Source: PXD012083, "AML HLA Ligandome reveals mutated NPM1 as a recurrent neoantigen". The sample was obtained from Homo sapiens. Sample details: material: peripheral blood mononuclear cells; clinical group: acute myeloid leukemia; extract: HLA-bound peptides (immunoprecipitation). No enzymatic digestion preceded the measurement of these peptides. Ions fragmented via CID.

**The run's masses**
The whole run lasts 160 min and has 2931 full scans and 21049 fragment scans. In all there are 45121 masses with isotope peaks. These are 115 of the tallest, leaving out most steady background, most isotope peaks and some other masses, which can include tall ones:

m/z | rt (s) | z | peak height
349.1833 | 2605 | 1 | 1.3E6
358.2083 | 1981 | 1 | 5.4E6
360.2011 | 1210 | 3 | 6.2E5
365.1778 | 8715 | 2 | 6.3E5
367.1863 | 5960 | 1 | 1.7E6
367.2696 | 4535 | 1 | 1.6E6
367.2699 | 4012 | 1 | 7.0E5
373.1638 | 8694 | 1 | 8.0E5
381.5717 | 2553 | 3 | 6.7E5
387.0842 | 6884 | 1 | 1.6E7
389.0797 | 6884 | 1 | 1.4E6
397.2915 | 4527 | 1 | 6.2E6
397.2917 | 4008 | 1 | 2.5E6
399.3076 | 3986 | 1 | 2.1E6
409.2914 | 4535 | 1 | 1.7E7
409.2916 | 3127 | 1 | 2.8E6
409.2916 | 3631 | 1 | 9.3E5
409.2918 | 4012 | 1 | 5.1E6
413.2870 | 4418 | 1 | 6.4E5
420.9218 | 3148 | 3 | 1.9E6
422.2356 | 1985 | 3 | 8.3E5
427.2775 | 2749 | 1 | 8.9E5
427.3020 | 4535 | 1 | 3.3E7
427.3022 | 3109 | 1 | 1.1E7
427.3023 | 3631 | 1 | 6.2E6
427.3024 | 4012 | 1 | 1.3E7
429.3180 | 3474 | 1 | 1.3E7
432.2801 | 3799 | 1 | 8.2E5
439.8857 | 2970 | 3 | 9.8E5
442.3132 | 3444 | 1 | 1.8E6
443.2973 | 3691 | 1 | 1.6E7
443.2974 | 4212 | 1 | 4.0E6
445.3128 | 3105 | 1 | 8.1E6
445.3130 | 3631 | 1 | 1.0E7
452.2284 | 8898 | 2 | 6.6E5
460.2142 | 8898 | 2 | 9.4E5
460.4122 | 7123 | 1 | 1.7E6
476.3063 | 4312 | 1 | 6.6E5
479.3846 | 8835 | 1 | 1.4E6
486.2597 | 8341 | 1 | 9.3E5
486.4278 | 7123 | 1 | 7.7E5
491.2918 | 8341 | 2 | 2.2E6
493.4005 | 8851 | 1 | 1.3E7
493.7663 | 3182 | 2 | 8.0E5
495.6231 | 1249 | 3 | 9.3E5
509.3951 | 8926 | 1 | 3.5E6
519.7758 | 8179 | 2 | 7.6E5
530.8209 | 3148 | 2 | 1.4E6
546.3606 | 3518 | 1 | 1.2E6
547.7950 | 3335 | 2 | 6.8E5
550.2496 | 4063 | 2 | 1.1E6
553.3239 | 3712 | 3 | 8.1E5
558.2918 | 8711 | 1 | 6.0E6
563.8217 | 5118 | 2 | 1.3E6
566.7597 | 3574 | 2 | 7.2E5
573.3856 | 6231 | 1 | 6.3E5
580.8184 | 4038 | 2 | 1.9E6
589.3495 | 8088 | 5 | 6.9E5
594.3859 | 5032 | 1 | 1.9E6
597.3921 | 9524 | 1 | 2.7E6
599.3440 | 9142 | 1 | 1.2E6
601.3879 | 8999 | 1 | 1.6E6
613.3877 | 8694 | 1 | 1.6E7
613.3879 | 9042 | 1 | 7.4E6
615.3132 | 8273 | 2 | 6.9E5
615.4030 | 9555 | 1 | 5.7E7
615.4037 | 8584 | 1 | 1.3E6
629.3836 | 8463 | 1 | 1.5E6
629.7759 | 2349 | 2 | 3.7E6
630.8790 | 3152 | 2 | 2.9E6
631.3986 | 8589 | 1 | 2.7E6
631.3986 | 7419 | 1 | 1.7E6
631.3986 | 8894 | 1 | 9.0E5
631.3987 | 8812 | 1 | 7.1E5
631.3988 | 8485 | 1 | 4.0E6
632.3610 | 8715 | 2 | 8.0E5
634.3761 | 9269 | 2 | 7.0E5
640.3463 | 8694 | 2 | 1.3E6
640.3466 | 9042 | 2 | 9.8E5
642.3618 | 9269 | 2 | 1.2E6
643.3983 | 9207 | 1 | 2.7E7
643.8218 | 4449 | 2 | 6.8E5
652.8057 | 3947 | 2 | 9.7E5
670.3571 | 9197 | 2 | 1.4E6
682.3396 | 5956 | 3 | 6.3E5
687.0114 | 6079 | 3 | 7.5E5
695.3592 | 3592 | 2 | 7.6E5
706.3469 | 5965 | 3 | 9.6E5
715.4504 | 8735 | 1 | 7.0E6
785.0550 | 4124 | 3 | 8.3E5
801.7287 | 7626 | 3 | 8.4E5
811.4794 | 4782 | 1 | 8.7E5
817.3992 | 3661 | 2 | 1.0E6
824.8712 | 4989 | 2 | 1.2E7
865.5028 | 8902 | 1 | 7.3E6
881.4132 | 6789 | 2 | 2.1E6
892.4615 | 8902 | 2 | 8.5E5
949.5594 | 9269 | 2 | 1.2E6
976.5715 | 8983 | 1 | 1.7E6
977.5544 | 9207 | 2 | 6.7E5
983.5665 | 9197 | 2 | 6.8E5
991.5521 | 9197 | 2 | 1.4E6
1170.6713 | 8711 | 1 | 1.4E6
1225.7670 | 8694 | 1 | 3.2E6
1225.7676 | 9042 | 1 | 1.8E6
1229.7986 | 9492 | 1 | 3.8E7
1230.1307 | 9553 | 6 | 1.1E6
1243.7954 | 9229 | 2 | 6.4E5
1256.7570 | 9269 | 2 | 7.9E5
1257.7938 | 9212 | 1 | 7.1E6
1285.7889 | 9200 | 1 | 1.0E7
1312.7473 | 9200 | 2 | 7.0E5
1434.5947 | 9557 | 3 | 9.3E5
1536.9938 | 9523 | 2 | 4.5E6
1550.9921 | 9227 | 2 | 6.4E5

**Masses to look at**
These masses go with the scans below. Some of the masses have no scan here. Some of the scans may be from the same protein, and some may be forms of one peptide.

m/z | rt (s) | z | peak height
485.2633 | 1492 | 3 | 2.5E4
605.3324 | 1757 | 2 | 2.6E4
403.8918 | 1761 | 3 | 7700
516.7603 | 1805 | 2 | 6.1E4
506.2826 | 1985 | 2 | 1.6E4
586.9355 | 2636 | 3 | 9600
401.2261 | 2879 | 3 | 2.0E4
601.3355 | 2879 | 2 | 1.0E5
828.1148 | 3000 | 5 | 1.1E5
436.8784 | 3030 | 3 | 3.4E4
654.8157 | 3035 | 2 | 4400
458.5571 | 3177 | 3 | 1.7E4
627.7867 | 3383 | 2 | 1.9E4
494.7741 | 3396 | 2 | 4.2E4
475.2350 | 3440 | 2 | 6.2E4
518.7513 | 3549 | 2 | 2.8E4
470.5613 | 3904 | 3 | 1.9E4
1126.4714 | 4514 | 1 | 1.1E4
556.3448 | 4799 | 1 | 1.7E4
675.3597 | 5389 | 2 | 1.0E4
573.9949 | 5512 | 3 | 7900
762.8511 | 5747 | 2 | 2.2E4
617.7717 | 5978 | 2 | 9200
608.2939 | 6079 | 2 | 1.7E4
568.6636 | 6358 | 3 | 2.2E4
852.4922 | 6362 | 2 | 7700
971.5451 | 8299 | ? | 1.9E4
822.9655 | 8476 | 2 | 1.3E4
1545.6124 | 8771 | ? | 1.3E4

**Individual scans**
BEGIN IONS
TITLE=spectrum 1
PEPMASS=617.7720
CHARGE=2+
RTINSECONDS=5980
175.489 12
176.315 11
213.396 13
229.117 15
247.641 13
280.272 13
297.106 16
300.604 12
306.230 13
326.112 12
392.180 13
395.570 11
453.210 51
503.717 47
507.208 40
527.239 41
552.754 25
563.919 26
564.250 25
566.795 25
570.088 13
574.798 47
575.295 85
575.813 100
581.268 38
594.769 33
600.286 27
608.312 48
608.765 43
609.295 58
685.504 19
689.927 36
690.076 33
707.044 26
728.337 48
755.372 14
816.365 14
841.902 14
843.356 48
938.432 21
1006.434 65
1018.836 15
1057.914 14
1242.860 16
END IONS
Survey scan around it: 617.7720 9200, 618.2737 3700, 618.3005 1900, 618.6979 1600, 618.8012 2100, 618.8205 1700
Potential peptides:
#1 LDYDFQRDY, 99%
What each peak is: 229.12 b2 | 297.11 y2 | 392.18 b3 | 453.21 y3 | 503.72 y7++ | 507.21 b4 | 527.24 b8++ | 564.25 y4-NH3 | 581.27 y4 | 608.77 precursor-H2O++ | 728.34 y5 | 843.36 y6 | 938.43 b7 | 1006.43 y7

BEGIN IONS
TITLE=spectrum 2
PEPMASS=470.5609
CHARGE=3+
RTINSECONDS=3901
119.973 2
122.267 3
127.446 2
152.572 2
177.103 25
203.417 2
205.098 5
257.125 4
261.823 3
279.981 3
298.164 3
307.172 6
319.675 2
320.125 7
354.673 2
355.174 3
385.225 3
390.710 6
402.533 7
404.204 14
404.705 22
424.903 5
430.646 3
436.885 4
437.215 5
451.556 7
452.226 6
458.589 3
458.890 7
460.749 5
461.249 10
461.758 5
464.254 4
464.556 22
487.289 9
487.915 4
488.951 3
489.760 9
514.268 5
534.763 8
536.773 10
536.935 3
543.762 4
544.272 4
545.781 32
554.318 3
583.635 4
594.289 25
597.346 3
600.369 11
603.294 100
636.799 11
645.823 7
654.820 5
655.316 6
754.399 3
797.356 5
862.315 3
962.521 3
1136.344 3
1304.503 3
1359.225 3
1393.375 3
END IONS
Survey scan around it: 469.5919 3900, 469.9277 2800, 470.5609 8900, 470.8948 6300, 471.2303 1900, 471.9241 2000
Potential peptides:
#1 GFDYKGEVEKHT, 99%
What each peak is: 177.10 a2 | 205.10 b2 | 257.13 y2 | 298.16 y5-H2O++ | 307.17 y5++ | 320.13 b3 | 385.23 y3 | 402.53 y10+++ | 451.56 y11+++ | 464.25 y8++ | 464.56 precursor-H2O+++ | 514.27 y4 | 536.77 y9-H2O++ | 545.78 y9++ | 594.29 y10-H2O++ | 603.29 y10++ | 636.80 b11-H2O++ | 645.82 b11++ | 797.36 b7

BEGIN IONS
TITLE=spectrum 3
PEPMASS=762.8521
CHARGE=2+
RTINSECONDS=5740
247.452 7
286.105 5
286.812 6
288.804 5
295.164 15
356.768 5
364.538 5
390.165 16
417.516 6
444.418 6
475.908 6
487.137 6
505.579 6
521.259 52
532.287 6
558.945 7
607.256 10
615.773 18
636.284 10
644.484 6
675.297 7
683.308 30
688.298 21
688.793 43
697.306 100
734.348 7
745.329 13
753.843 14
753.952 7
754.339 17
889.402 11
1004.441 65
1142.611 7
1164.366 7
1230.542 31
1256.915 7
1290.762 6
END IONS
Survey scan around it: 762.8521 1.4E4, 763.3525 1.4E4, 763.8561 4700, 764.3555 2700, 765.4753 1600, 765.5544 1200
Potential peptides:
#1 FDRINENDPEYI, 90%
What each peak is: 295.16 y2 | 390.17 internal-PEY | 521.26 y4 | 532.29 b4 | 607.26 b10-NH3++ | 615.77 b10++ | 636.28 y5 | 688.30 b11-H2O++ | 688.79 b11-NH3++ | 697.31 b11++ | 753.84 precursor-H2O++ | 754.34 precursor-NH3++ | 889.40 b7 | 1004.44 b8 | 1230.54 b10

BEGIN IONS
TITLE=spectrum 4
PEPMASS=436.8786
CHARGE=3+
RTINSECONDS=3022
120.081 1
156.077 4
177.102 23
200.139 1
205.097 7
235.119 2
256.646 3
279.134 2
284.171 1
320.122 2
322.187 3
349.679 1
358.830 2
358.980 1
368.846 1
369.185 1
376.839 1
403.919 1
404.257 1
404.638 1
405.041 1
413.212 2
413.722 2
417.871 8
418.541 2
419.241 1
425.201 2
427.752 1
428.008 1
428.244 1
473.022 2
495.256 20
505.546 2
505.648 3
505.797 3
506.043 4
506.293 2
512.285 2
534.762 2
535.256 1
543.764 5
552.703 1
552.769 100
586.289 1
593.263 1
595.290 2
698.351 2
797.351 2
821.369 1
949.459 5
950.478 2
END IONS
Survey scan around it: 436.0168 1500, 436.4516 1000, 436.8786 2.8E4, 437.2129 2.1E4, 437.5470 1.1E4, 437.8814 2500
Compared with scan 2, this peptide measures about 101.05 Da lighter. Shared peaks include that scan's b2, b3 and b7. Moved by the same mass, divided by the ion's charge: that scan's y2 to 156.08 (y1 here), y3 to 284.17 (y2 here), y4 to 413.21 (y3 here), y5++ to 256.65 (y4++ here), y8++ to 413.72 (y7++ here).
Potential peptides:
#1 GFDYKGEVEKH, 99%
What each peak is: 120.08 immonium F | 156.08 y1 | 177.10 a2 | 205.10 b2 | 256.65 y4++ | 284.17 y2 | 320.12 b3 | 349.68 y6++ | 413.21 y3 | 413.72 y7++ | 417.87 y10+++ | 495.26 y8++ | 512.29 y4 | 543.76 y9-H2O++ | 552.77 y9++ | 593.26 b5-H2O | 698.35 y6 | 797.35 b7

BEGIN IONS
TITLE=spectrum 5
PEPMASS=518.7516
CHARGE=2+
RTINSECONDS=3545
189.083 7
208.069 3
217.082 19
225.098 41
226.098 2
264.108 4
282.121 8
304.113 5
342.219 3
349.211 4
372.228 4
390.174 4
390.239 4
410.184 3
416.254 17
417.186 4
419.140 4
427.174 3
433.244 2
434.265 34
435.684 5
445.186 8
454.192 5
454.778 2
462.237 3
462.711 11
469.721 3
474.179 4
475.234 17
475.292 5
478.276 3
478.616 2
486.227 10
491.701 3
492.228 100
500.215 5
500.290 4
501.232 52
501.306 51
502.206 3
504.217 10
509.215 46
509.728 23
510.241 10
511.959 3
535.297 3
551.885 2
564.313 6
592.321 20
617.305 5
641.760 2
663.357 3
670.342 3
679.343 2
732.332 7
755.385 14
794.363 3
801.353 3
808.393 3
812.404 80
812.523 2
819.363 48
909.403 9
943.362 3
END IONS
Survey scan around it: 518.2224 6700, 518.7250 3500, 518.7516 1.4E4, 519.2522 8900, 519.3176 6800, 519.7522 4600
Potential peptides:
#1 SHGYGGRFGV, 99%
What each peak is: 225.10 b2 | 264.11 b3-H2O | 282.12 b3 | 417.19 a4 | 427.17 b4-H2O | 445.19 b4 | 475.23 y9++ | 478.28 y4 | 502.21 b5 | 510.24 precursor-NH3++ | 535.30 y5 | 592.32 y6 | 755.39 y7 | 812.40 y8
Probably mixed in: SESDLNHSF [z=2] - 217.08 b2 | 304.11 b3 | 419.14 b4 | 504.22 y4 | 617.31 y5 | 732.33 y6 | 819.36 y7

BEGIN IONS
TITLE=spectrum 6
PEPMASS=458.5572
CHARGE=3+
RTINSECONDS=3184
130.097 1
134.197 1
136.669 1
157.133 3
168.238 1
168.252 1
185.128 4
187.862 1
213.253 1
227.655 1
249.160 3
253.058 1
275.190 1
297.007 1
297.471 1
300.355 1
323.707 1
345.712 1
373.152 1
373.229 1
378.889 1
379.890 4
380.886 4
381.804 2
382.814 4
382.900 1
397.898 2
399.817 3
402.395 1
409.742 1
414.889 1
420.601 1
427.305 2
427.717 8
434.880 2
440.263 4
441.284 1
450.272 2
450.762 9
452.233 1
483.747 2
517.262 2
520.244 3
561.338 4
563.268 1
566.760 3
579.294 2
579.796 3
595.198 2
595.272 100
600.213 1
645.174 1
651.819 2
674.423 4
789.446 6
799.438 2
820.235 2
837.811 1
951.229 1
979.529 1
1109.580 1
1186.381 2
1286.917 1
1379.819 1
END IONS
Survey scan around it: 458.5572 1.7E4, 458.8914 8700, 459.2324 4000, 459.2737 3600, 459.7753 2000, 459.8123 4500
Potential peptides:
#1 ALGYDYKGETEK, 90%
What each peak is: 157.13 a2 | 185.13 b2 | 427.72 y7++ | 434.88 y11+++ | 520.24 b5 | 563.27 y5 | 566.76 y9++ | 595.27 y10++ | 651.82 y11++

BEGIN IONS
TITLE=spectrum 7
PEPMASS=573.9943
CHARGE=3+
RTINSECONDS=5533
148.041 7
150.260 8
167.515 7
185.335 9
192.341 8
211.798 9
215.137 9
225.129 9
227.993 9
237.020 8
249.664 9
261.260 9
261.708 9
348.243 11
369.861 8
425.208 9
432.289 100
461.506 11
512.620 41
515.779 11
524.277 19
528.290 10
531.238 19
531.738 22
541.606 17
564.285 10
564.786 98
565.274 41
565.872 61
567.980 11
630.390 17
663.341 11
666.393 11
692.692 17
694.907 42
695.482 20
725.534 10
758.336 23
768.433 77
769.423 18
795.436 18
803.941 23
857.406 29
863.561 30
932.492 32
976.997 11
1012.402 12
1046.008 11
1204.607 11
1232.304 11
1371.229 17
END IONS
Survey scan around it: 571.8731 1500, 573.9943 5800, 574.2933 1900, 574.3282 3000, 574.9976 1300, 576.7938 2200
Potential peptides:
#1 IAM(+15.99)EEPAVPAPLPKKI, 99%
What each peak is: 348.24 y6++ | 432.29 y8++ | 512.62 y14+++ | 565.87 y11++ | 630.39 y12++ | 694.91 y13++ | 695.48 y6 | 758.34 b7 | 768.43 y14++ | 795.44 y15-NH3++ | 803.94 y15++ | 857.41 b8 | 863.56 y8

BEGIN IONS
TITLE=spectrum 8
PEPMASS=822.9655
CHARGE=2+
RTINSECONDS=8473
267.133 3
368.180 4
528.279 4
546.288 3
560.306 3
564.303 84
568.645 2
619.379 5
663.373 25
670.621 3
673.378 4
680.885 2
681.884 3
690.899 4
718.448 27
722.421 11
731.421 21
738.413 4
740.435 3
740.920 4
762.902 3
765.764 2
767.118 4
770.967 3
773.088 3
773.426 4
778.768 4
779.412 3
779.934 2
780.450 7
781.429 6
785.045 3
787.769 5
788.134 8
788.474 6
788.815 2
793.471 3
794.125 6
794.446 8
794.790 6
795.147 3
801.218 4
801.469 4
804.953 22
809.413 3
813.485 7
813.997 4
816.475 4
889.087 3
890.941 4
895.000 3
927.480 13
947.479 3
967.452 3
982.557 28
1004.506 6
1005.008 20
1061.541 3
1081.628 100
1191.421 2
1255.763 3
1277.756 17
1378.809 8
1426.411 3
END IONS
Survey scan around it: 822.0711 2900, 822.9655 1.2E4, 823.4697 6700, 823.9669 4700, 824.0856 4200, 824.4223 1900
Potential peptides:
#1 KLYTLVTYVPVTTF, 99%
What each peak is: 267.13 y2 | 368.18 y3 | 546.29 y5-H2O | 564.30 y5 | 619.38 b5 | 663.37 y6 | 680.89 b12-H2O++ | 718.45 b6 | 731.42 b13-H2O++ | 740.44 b13++ | 927.48 y8 | 982.56 b8 | 1081.63 b9 | 1277.76 b11 | 1378.81 b12

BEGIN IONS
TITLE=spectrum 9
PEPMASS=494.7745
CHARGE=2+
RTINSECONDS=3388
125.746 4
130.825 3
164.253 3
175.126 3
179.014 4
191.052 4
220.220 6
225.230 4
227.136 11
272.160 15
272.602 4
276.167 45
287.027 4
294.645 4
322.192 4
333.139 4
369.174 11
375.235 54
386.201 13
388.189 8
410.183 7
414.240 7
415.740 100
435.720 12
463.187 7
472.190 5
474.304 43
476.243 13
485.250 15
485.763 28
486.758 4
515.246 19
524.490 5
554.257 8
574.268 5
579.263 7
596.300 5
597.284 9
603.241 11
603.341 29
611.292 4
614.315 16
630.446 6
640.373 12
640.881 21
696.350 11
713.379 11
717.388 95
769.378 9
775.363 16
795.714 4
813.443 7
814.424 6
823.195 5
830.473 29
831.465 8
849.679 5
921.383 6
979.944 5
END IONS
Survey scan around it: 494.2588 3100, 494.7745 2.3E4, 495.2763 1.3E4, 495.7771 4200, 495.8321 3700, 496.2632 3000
Potential peptides:
#1 SAINEVVTR, 99%
What each peak is: 272.16 b3 | 276.17 y2 | 369.17 b4-NH3 | 375.24 y3 | 386.20 b4 | 415.74 y7++ | 474.30 y4 | 485.76 precursor-H2O++ | 515.25 b5 | 596.30 b6-H2O | 597.28 b6-NH3 | 603.34 y5 | 614.32 b6 | 696.35 b7-NH3 | 713.38 b7 | 717.39 y6 | 813.44 y7-NH3 | 814.42 b8 | 830.47 y7

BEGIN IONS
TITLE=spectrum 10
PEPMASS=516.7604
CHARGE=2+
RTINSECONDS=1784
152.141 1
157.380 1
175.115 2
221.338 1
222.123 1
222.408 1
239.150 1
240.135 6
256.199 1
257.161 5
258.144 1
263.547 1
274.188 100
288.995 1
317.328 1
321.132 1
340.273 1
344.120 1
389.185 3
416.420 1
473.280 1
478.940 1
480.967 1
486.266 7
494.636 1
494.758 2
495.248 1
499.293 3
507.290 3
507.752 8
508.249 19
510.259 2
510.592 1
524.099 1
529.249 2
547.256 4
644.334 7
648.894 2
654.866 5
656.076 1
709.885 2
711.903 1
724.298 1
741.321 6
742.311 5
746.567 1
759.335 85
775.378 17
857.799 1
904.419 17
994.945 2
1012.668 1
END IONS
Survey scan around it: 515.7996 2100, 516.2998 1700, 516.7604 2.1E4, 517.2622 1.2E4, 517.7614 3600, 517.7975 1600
Potential peptides:
#1 KEMGTPDVR, 99%
What each peak is: 240.14 b2-H2O | 257.16 y2-NH3 | 258.14 b2 | 274.19 y2 | 389.19 b3 | 486.27 y4 | 507.75 precursor-H2O++ | 508.25 precursor-NH3++ | 529.25 b5-H2O | 547.26 b5 | 644.33 y6 | 741.32 b7-H2O | 742.31 b7-NH3 | 759.34 b7 | 775.38 y7 | 904.42 y8

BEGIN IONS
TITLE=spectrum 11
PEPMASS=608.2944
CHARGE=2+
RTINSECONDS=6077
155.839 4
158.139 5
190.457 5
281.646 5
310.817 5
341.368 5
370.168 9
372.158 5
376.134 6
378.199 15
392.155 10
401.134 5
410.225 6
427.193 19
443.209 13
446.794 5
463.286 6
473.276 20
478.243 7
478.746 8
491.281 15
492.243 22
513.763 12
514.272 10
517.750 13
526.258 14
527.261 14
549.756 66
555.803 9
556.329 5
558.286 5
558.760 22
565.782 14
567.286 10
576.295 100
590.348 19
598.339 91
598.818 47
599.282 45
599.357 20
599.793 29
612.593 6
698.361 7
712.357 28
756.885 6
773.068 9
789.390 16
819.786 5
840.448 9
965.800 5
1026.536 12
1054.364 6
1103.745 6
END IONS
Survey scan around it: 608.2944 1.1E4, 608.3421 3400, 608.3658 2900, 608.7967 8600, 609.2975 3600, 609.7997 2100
Potential peptides:
#1 (+42.01)-M(+15.99)WKSVVGHDV, 99%
What each peak is: 370.17 y3 | 376.13 b2 | 427.19 y4 | 492.24 b8++ | 513.76 y9++ | 526.26 y5 | 527.26 b4-CH4SO | 549.76 b9++ | 576.30 precursor-CH4SO++ | 599.28 precursor-H2O++ | 599.79 precursor-NH3++ | 712.36 y7 | 789.39 b6 | 840.45 y8 | 1026.54 y9

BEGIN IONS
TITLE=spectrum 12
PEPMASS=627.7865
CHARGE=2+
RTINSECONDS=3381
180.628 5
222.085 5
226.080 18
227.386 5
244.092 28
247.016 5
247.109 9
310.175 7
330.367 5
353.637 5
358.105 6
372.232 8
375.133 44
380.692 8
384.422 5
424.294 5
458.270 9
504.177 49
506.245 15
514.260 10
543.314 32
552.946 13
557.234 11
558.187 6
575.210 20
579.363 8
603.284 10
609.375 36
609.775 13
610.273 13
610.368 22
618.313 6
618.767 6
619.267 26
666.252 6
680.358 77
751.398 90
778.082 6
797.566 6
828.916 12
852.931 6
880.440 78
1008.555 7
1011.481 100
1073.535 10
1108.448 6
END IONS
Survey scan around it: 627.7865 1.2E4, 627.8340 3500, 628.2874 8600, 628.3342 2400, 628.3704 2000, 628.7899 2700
Potential peptides:
#1 NEMEAPTTAYK, 99%
What each peak is: 226.08 b2-H2O | 244.09 b2 | 310.18 y2 | 358.11 b3-NH3 | 375.13 b3 | 504.18 b4 | 506.25 y9++ | 558.19 b5-NH3 | 575.21 b5 | 619.27 precursor-NH3++ | 680.36 y6 | 751.40 y7 | 880.44 y8 | 1011.48 y9

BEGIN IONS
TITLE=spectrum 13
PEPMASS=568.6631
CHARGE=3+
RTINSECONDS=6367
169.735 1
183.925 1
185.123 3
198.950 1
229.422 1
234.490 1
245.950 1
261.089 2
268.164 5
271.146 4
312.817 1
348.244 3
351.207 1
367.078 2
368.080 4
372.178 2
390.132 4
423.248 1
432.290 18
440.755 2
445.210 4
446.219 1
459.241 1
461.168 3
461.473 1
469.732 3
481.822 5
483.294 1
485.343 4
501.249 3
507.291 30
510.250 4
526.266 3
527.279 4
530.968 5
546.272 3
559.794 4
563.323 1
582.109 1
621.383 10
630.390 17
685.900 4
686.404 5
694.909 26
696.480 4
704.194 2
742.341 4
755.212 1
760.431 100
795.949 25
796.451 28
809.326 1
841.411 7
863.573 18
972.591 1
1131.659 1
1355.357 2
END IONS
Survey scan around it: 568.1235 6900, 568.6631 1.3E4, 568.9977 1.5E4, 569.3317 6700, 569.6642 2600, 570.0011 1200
Relative to scan 7, the neutral mass is about 15.99 Da lighter. Recurring here: that scan's y6++, y8, y8++, y12++ and y13++. Moved by the same mass, divided by the ion's charge: that scan's b7 to 742.34, b8 to 841.41, y14++ to 760.43, y14+++ to 507.29, y15++ to 795.95.
Potential peptides:
#1 IAMEEPAVPAPLPKKI, 99%
What each peak is: 261.09 internal-ME | 268.16 internal-PAV | 348.24 y6++ | 390.13 internal-MEE | 432.29 y8++ | 445.21 b4 | 461.17 internal-AMEE | 481.82 y9++ | 485.34 y4 | 507.29 y14+++ | 530.97 y15+++ | 621.38 y12-H2O++ | 630.39 y12++ | 685.90 y13-H2O++ | 686.40 y13-H2O++ isotope | 694.91 y13++ | 742.34 b7 | 760.43 y14++ | 795.95 y15++ | 796.45 y15++ isotope | 841.41 b8 | 863.57 y8

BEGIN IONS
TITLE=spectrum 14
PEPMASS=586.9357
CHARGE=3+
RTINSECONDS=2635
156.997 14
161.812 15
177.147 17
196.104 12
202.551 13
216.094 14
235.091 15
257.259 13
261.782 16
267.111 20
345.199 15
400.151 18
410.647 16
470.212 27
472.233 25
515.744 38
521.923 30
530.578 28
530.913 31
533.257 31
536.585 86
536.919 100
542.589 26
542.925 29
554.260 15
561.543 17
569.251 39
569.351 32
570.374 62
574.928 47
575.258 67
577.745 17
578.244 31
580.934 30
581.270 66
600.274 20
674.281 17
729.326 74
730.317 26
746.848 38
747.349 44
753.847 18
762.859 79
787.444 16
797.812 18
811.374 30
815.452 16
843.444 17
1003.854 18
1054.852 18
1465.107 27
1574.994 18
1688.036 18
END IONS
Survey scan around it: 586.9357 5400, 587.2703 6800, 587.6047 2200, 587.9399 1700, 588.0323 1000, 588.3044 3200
Potential peptides:
#1 HEYVAEVEKHSSQTD, 90%
What each peak is: 235.09 y2 | 267.11 b2 | 470.21 b8-H2O++ | 515.74 y9++ | 580.93 precursor-H2O+++ | 581.27 precursor-NH3+++ | 600.27 b5 | 674.28 y6 | 729.33 b6 | 746.85 y13++ | 747.35 y13++ isotope | 753.85 b13-H2O++ | 762.86 b13++ | 811.37 y14++

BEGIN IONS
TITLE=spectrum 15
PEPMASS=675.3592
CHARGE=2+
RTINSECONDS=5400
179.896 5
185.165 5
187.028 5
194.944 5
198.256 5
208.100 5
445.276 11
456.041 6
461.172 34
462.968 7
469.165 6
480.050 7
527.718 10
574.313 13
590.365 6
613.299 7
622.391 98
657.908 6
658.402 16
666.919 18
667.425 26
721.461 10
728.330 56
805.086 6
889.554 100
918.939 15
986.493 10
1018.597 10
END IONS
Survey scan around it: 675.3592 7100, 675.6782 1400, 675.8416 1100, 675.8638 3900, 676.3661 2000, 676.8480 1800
Potential peptides:
#1 AMEEPAVPAPLPK, 90%
What each peak is: 445.28 y9++ | 461.17 b4 | 574.31 y11++ | 622.39 y6 | 721.46 y7 | 728.33 b7 | 889.55 y9 | 1018.60 y10

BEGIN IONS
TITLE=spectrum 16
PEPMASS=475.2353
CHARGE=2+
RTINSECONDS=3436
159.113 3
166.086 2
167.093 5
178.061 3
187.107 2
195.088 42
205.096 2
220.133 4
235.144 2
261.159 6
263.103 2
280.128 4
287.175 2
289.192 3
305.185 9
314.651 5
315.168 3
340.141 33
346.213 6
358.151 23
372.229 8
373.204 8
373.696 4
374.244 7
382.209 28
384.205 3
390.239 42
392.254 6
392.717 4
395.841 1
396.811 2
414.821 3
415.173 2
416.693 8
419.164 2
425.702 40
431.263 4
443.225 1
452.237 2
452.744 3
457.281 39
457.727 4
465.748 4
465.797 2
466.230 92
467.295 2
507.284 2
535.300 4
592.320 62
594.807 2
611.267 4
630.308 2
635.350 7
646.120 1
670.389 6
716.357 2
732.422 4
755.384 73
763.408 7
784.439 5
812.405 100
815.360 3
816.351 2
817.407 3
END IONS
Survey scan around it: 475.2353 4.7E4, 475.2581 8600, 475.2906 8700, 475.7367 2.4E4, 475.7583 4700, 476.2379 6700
Against scan 5, this peptide measures about 87.03 Da lighter. Shared peaks include that scan's y5, y6, y7 and y8. Moved by the same mass: that scan's b3 to 195.09 (b2 here), b4 to 358.15 (b3 here), b5 to 415.17 (b4 here).
Potential peptides:
#1 HGYGGRFGV, 99%
What each peak is: 167.09 a2 | 195.09 b2 | 205.10 internal-FG | 314.65 b6++ | 340.14 b3-H2O | 358.15 b3 | 415.17 b4 | 416.69 b8++ | 466.23 precursor-H2O++ | 535.30 y5 | 592.32 y6 | 611.27 b6-NH3 | 755.38 y7 | 812.41 y8 | 815.36 b8-NH3

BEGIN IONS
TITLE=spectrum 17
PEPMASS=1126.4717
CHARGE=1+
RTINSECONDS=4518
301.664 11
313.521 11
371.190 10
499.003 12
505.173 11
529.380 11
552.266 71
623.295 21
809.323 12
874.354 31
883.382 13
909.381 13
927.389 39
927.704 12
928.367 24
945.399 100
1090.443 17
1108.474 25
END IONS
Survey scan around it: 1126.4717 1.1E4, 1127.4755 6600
Relative to scan 12, this peptide measures about 128.09 Da lighter. Moved by the same mass: that scan's y6 to 552.27 (y5 here), y7 to 623.30 (y6 here), y9 to 883.38 (y8 here).
Potential peptides:
#1 NEMEAPTTAY, 98%
What each peak is: 371.19 internal-APTT | 552.27 y5 | 623.30 y6 | 874.35 b8 | 883.38 y8 | 927.39 b9-H2O | 928.37 b9-NH3 | 945.40 b9 | 1108.47 precursor-H2O

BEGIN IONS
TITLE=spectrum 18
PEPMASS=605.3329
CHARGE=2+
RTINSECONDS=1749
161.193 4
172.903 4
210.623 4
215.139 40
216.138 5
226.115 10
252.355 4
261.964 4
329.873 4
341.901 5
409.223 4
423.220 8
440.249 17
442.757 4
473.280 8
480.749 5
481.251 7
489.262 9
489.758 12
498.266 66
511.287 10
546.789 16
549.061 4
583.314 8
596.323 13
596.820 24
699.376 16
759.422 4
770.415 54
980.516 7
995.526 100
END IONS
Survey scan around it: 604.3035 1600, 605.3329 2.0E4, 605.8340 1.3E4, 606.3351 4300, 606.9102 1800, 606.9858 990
Potential peptides:
#1 TKRSPEAPQPV, 99%
What each peak is: 215.14 y2 | 423.22 y4-NH3 | 440.25 y4 | 473.28 b4 | 489.26 b9-H2O++ | 489.76 b9-NH3++ | 498.27 b9++ | 511.29 y5 | 546.79 b10++ | 596.32 precursor-H2O++ | 596.82 precursor-NH3++ | 699.38 b6 | 770.42 b7 | 980.52 y9 | 995.53 b9

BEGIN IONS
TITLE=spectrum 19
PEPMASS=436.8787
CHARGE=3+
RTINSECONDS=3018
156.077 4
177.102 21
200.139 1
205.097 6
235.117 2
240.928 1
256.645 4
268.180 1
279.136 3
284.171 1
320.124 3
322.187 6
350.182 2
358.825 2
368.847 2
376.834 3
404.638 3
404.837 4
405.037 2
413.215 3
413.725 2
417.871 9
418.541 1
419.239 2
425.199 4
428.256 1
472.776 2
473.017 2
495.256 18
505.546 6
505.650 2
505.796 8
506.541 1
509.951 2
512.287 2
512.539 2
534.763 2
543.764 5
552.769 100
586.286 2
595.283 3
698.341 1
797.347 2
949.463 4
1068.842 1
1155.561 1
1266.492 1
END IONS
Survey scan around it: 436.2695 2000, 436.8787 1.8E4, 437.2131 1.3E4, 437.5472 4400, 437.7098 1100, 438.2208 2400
Same precursor as scan 4 and at about the same time. Recurring here: that scan's y3, y4, y4++, y6, y7++, y8++, y9++ and y10+++.
Potential peptides:
#1 GFDYKGEVEKH, 99%
What each peak is: 156.08 y1 | 177.10 a2 | 205.10 b2 | 256.65 y4++ | 284.17 y2 | 320.12 b3 | 368.85 y9+++ | 413.22 y3 | 413.73 y7++ | 417.87 y10+++ | 495.26 y8++ | 512.29 y4 | 543.76 y9-H2O++ | 552.77 y9++ | 698.34 y6 | 797.35 b7

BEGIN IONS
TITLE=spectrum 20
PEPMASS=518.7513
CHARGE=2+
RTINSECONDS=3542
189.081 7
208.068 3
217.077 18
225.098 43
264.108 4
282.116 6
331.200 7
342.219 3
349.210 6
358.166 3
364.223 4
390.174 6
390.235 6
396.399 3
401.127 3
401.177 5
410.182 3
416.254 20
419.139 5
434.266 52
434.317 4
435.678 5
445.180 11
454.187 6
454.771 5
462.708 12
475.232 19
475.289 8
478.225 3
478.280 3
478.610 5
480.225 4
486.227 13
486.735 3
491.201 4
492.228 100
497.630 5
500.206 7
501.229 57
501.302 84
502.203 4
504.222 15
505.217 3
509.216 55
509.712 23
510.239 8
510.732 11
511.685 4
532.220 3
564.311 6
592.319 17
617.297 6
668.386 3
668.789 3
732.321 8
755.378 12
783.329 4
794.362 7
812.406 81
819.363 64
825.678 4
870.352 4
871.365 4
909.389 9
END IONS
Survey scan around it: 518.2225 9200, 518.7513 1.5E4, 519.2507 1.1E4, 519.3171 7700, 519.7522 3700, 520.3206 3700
The same precursor as scan 5 and at about the same time. Shared peaks include that scan's b3, b4, b5, y4, y6, y7, y8 and y9++.
Potential peptides:
#1 SHGYGGRFGV, 99%
What each peak is: 225.10 b2 | 264.11 b3-H2O | 282.12 b3 | 358.17 b7++ | 445.18 b4 | 475.23 y9++ | 478.28 y4 | 502.20 b5 | 510.24 precursor-NH3++ | 592.32 y6 | 755.38 y7 | 812.41 y8
Probably mixed in: SESDLNHSF [z=2] - 390.17 y3 | 419.14 b4 | 504.22 y4 | 532.22 b5 | 783.33 b7 | 819.36 y7 | 870.35 b8

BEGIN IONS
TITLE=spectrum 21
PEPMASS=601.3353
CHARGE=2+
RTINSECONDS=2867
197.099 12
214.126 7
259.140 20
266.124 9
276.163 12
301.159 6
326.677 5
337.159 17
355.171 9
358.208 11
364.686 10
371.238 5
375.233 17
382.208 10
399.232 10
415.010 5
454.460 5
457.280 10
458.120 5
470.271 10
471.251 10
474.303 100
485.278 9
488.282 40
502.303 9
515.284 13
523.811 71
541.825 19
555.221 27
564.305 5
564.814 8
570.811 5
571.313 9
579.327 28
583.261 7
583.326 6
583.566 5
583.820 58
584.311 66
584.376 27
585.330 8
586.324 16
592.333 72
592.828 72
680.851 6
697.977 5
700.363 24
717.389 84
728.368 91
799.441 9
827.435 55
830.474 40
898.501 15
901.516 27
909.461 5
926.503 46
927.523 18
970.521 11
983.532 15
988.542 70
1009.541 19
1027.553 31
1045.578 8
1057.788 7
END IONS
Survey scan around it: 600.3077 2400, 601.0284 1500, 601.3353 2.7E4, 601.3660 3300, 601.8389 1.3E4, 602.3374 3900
Against scan 9, this peptide measures about 213.12 Da heavier. Shared peaks include scan 9's y2, y3, y4, y6 and y7. Shifted by that mass: that scan's b3 to 485.28 (b5 here), b5 to 728.37 (b7 here), b6 to 827.44 (b8 here), b7 to 926.50 (b9 here), b8 to 1027.55 (b10 here).
Potential peptides:
#1 GRSAINEVVTR, 99%
What each peak is: 214.13 b2 | 259.14 y2-NH3 | 276.16 y2 | 301.16 b3 | 355.17 b4-NH3 | 358.21 y3-NH3 | 364.69 b7++ | 375.23 y3 | 457.28 y4-NH3 | 474.30 y4 | 485.28 b5 | 564.31 y10-NH3++ | 585.33 y5-H2O | 586.32 y5-NH3 | 592.33 precursor-H2O++ | 592.83 precursor-NH3++ | 700.36 y6-NH3 | 717.39 y6 | 728.37 b7 | 799.44 a8 | 827.44 b8 | 830.47 y7 | 901.52 y8 | 926.50 b9 | 970.52 y9-H2O | 988.54 y9 | 1009.54 b10-H2O | 1027.55 b10

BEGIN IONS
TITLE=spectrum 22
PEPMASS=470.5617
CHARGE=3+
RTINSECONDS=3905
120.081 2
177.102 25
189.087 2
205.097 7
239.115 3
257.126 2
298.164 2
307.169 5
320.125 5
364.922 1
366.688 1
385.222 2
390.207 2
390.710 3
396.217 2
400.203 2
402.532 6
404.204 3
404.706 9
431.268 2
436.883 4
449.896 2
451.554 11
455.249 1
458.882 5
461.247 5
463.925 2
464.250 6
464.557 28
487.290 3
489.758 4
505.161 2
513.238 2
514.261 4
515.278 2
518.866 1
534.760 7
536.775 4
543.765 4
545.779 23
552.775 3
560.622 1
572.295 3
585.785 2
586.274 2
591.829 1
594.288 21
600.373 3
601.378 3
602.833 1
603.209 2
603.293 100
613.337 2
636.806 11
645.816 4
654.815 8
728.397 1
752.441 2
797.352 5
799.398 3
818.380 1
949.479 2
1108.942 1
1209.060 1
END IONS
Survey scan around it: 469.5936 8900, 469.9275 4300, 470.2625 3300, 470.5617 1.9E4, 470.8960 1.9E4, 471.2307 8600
The same precursor as scan 2 and at about the same time. The peaks in common include that scan's y3, y4, y5++, y8++, y9++, y10++, y10+++ and y11+++.
Potential peptides:
#1 GFDYKGEVEKHT, 99%
What each peak is: 120.08 immonium F | 177.10 a2 | 205.10 b2 | 239.12 y2-H2O | 257.13 y2 | 298.16 y5-H2O++ | 307.17 y5++ | 320.13 b3 | 385.22 y3 | 400.20 y7++ | 402.53 y10+++ | 451.55 y11+++ | 455.25 y8-H2O++ | 464.25 y8++ | 464.56 precursor-H2O+++ | 513.24 b9++ | 514.26 y4 | 536.78 y9-H2O++ | 545.78 y9++ | 594.29 y10-H2O++ | 603.29 y10++ | 613.34 y5 | 636.81 b11-H2O++ | 645.82 b11++ | 797.35 b7 | 799.40 y7

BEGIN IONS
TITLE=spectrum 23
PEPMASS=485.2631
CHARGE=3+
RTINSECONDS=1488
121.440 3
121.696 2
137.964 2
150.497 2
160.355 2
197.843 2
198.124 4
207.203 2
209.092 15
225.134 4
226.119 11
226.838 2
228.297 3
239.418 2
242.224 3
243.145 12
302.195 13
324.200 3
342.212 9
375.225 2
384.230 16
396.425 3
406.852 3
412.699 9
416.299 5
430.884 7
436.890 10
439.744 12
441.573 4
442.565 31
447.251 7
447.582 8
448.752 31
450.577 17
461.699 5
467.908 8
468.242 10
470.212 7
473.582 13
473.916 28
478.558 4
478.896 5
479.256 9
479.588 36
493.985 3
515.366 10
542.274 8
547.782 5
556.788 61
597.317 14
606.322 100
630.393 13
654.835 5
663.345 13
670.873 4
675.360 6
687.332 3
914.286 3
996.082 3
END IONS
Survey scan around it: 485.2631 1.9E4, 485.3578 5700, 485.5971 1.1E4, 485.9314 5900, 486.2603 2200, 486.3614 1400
Potential peptides:
#1 NKVSEEHDVLRK, 99%
What each peak is: 225.13 b2-H2O | 226.12 b2-NH3 | 243.15 b2 | 324.20 b3-H2O | 342.21 b3 | 375.23 y6-H2O++ | 384.23 y6++ | 412.70 b7++ | 416.30 y3 | 439.74 y7-H2O++ | 447.25 y11+++ | 447.58 y11+++ isotope | 448.75 y7++ | 461.70 b8-NH3++ | 470.21 b8++ | 479.26 precursor-H2O+++ | 479.59 precursor-NH3+++ | 515.37 y4 | 547.78 y9-H2O++ | 556.79 y9++ | 597.32 y10-H2O++ | 606.32 y10++ | 630.39 y5 | 687.33 b6

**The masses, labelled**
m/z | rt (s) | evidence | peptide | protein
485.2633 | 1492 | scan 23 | NKVSEEHDVLRK | HCLS1
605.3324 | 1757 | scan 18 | TKRSPEAPQPV | HCLS1
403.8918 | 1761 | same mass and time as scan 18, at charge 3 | TKRSPEAPQPV | HCLS1
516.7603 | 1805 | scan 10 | KEMGTPDVR | RPL31
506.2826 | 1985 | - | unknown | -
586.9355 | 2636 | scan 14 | HEYVAEVEKHSSQTD | HCLS1
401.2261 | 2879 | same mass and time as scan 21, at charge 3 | GRSAINEVVTR | RPL31
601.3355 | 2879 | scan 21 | GRSAINEVVTR | RPL31
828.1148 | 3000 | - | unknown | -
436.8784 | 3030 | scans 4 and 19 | GFDYKGEVEKH | HCLS1
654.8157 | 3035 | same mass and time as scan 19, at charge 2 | GFDYKGEVEKH | HCLS1
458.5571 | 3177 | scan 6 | ALGYDYKGETEK | HCLS1
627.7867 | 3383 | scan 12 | NEMEAPTTAYK | HCLS1
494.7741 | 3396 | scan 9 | SAINEVVTR | RPL31
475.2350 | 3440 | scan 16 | HGYGGRFGV | HCLS1
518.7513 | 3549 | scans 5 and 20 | SHGYGGRFGV | HCLS1
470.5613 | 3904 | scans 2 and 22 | GFDYKGEVEKHT | HCLS1
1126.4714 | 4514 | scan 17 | NEMEAPTTAY | HCLS1
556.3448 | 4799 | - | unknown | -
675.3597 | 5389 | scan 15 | AMEEPAVPAPLPK | HCLS1
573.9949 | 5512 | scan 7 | IAM(+15.99)EEPAVPAPLPKKI | HCLS1
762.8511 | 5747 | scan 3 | FDRINENDPEYI | ADD3
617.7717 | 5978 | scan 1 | LDYDFQRDY | HNRNPC
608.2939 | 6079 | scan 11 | (+42.01)-M(+15.99)WKSVVGHDV | HCLS1
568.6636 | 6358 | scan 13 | IAMEEPAVPAPLPKKI | HCLS1
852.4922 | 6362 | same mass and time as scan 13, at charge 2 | IAMEEPAVPAPLPKKI | HCLS1
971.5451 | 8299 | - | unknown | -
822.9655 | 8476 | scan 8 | KLYTLVTYVPVTTF | RPL31
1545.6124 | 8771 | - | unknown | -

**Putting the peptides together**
- Scans 2, 4, 5, 6, 7, 11, 12, 13, 14, 15, 16, 17, 18, 19, 20, 22 and 23: 13 peptides of Hematopoietic lineage cell-specific protein (HCLS1, P14317). These scans cover residues 1-10, 59-70, 80-89, 101-115, 137-148, 172-183, 213-223 and 272-298 of its 486 residues.
- Scans 8, 9, 10 and 21: 4 peptides of Large ribosomal subunit protein eL31 (RPL31, P62899). These scans cover residues 13-23, 55-63 and 101-114 of its 125 residues.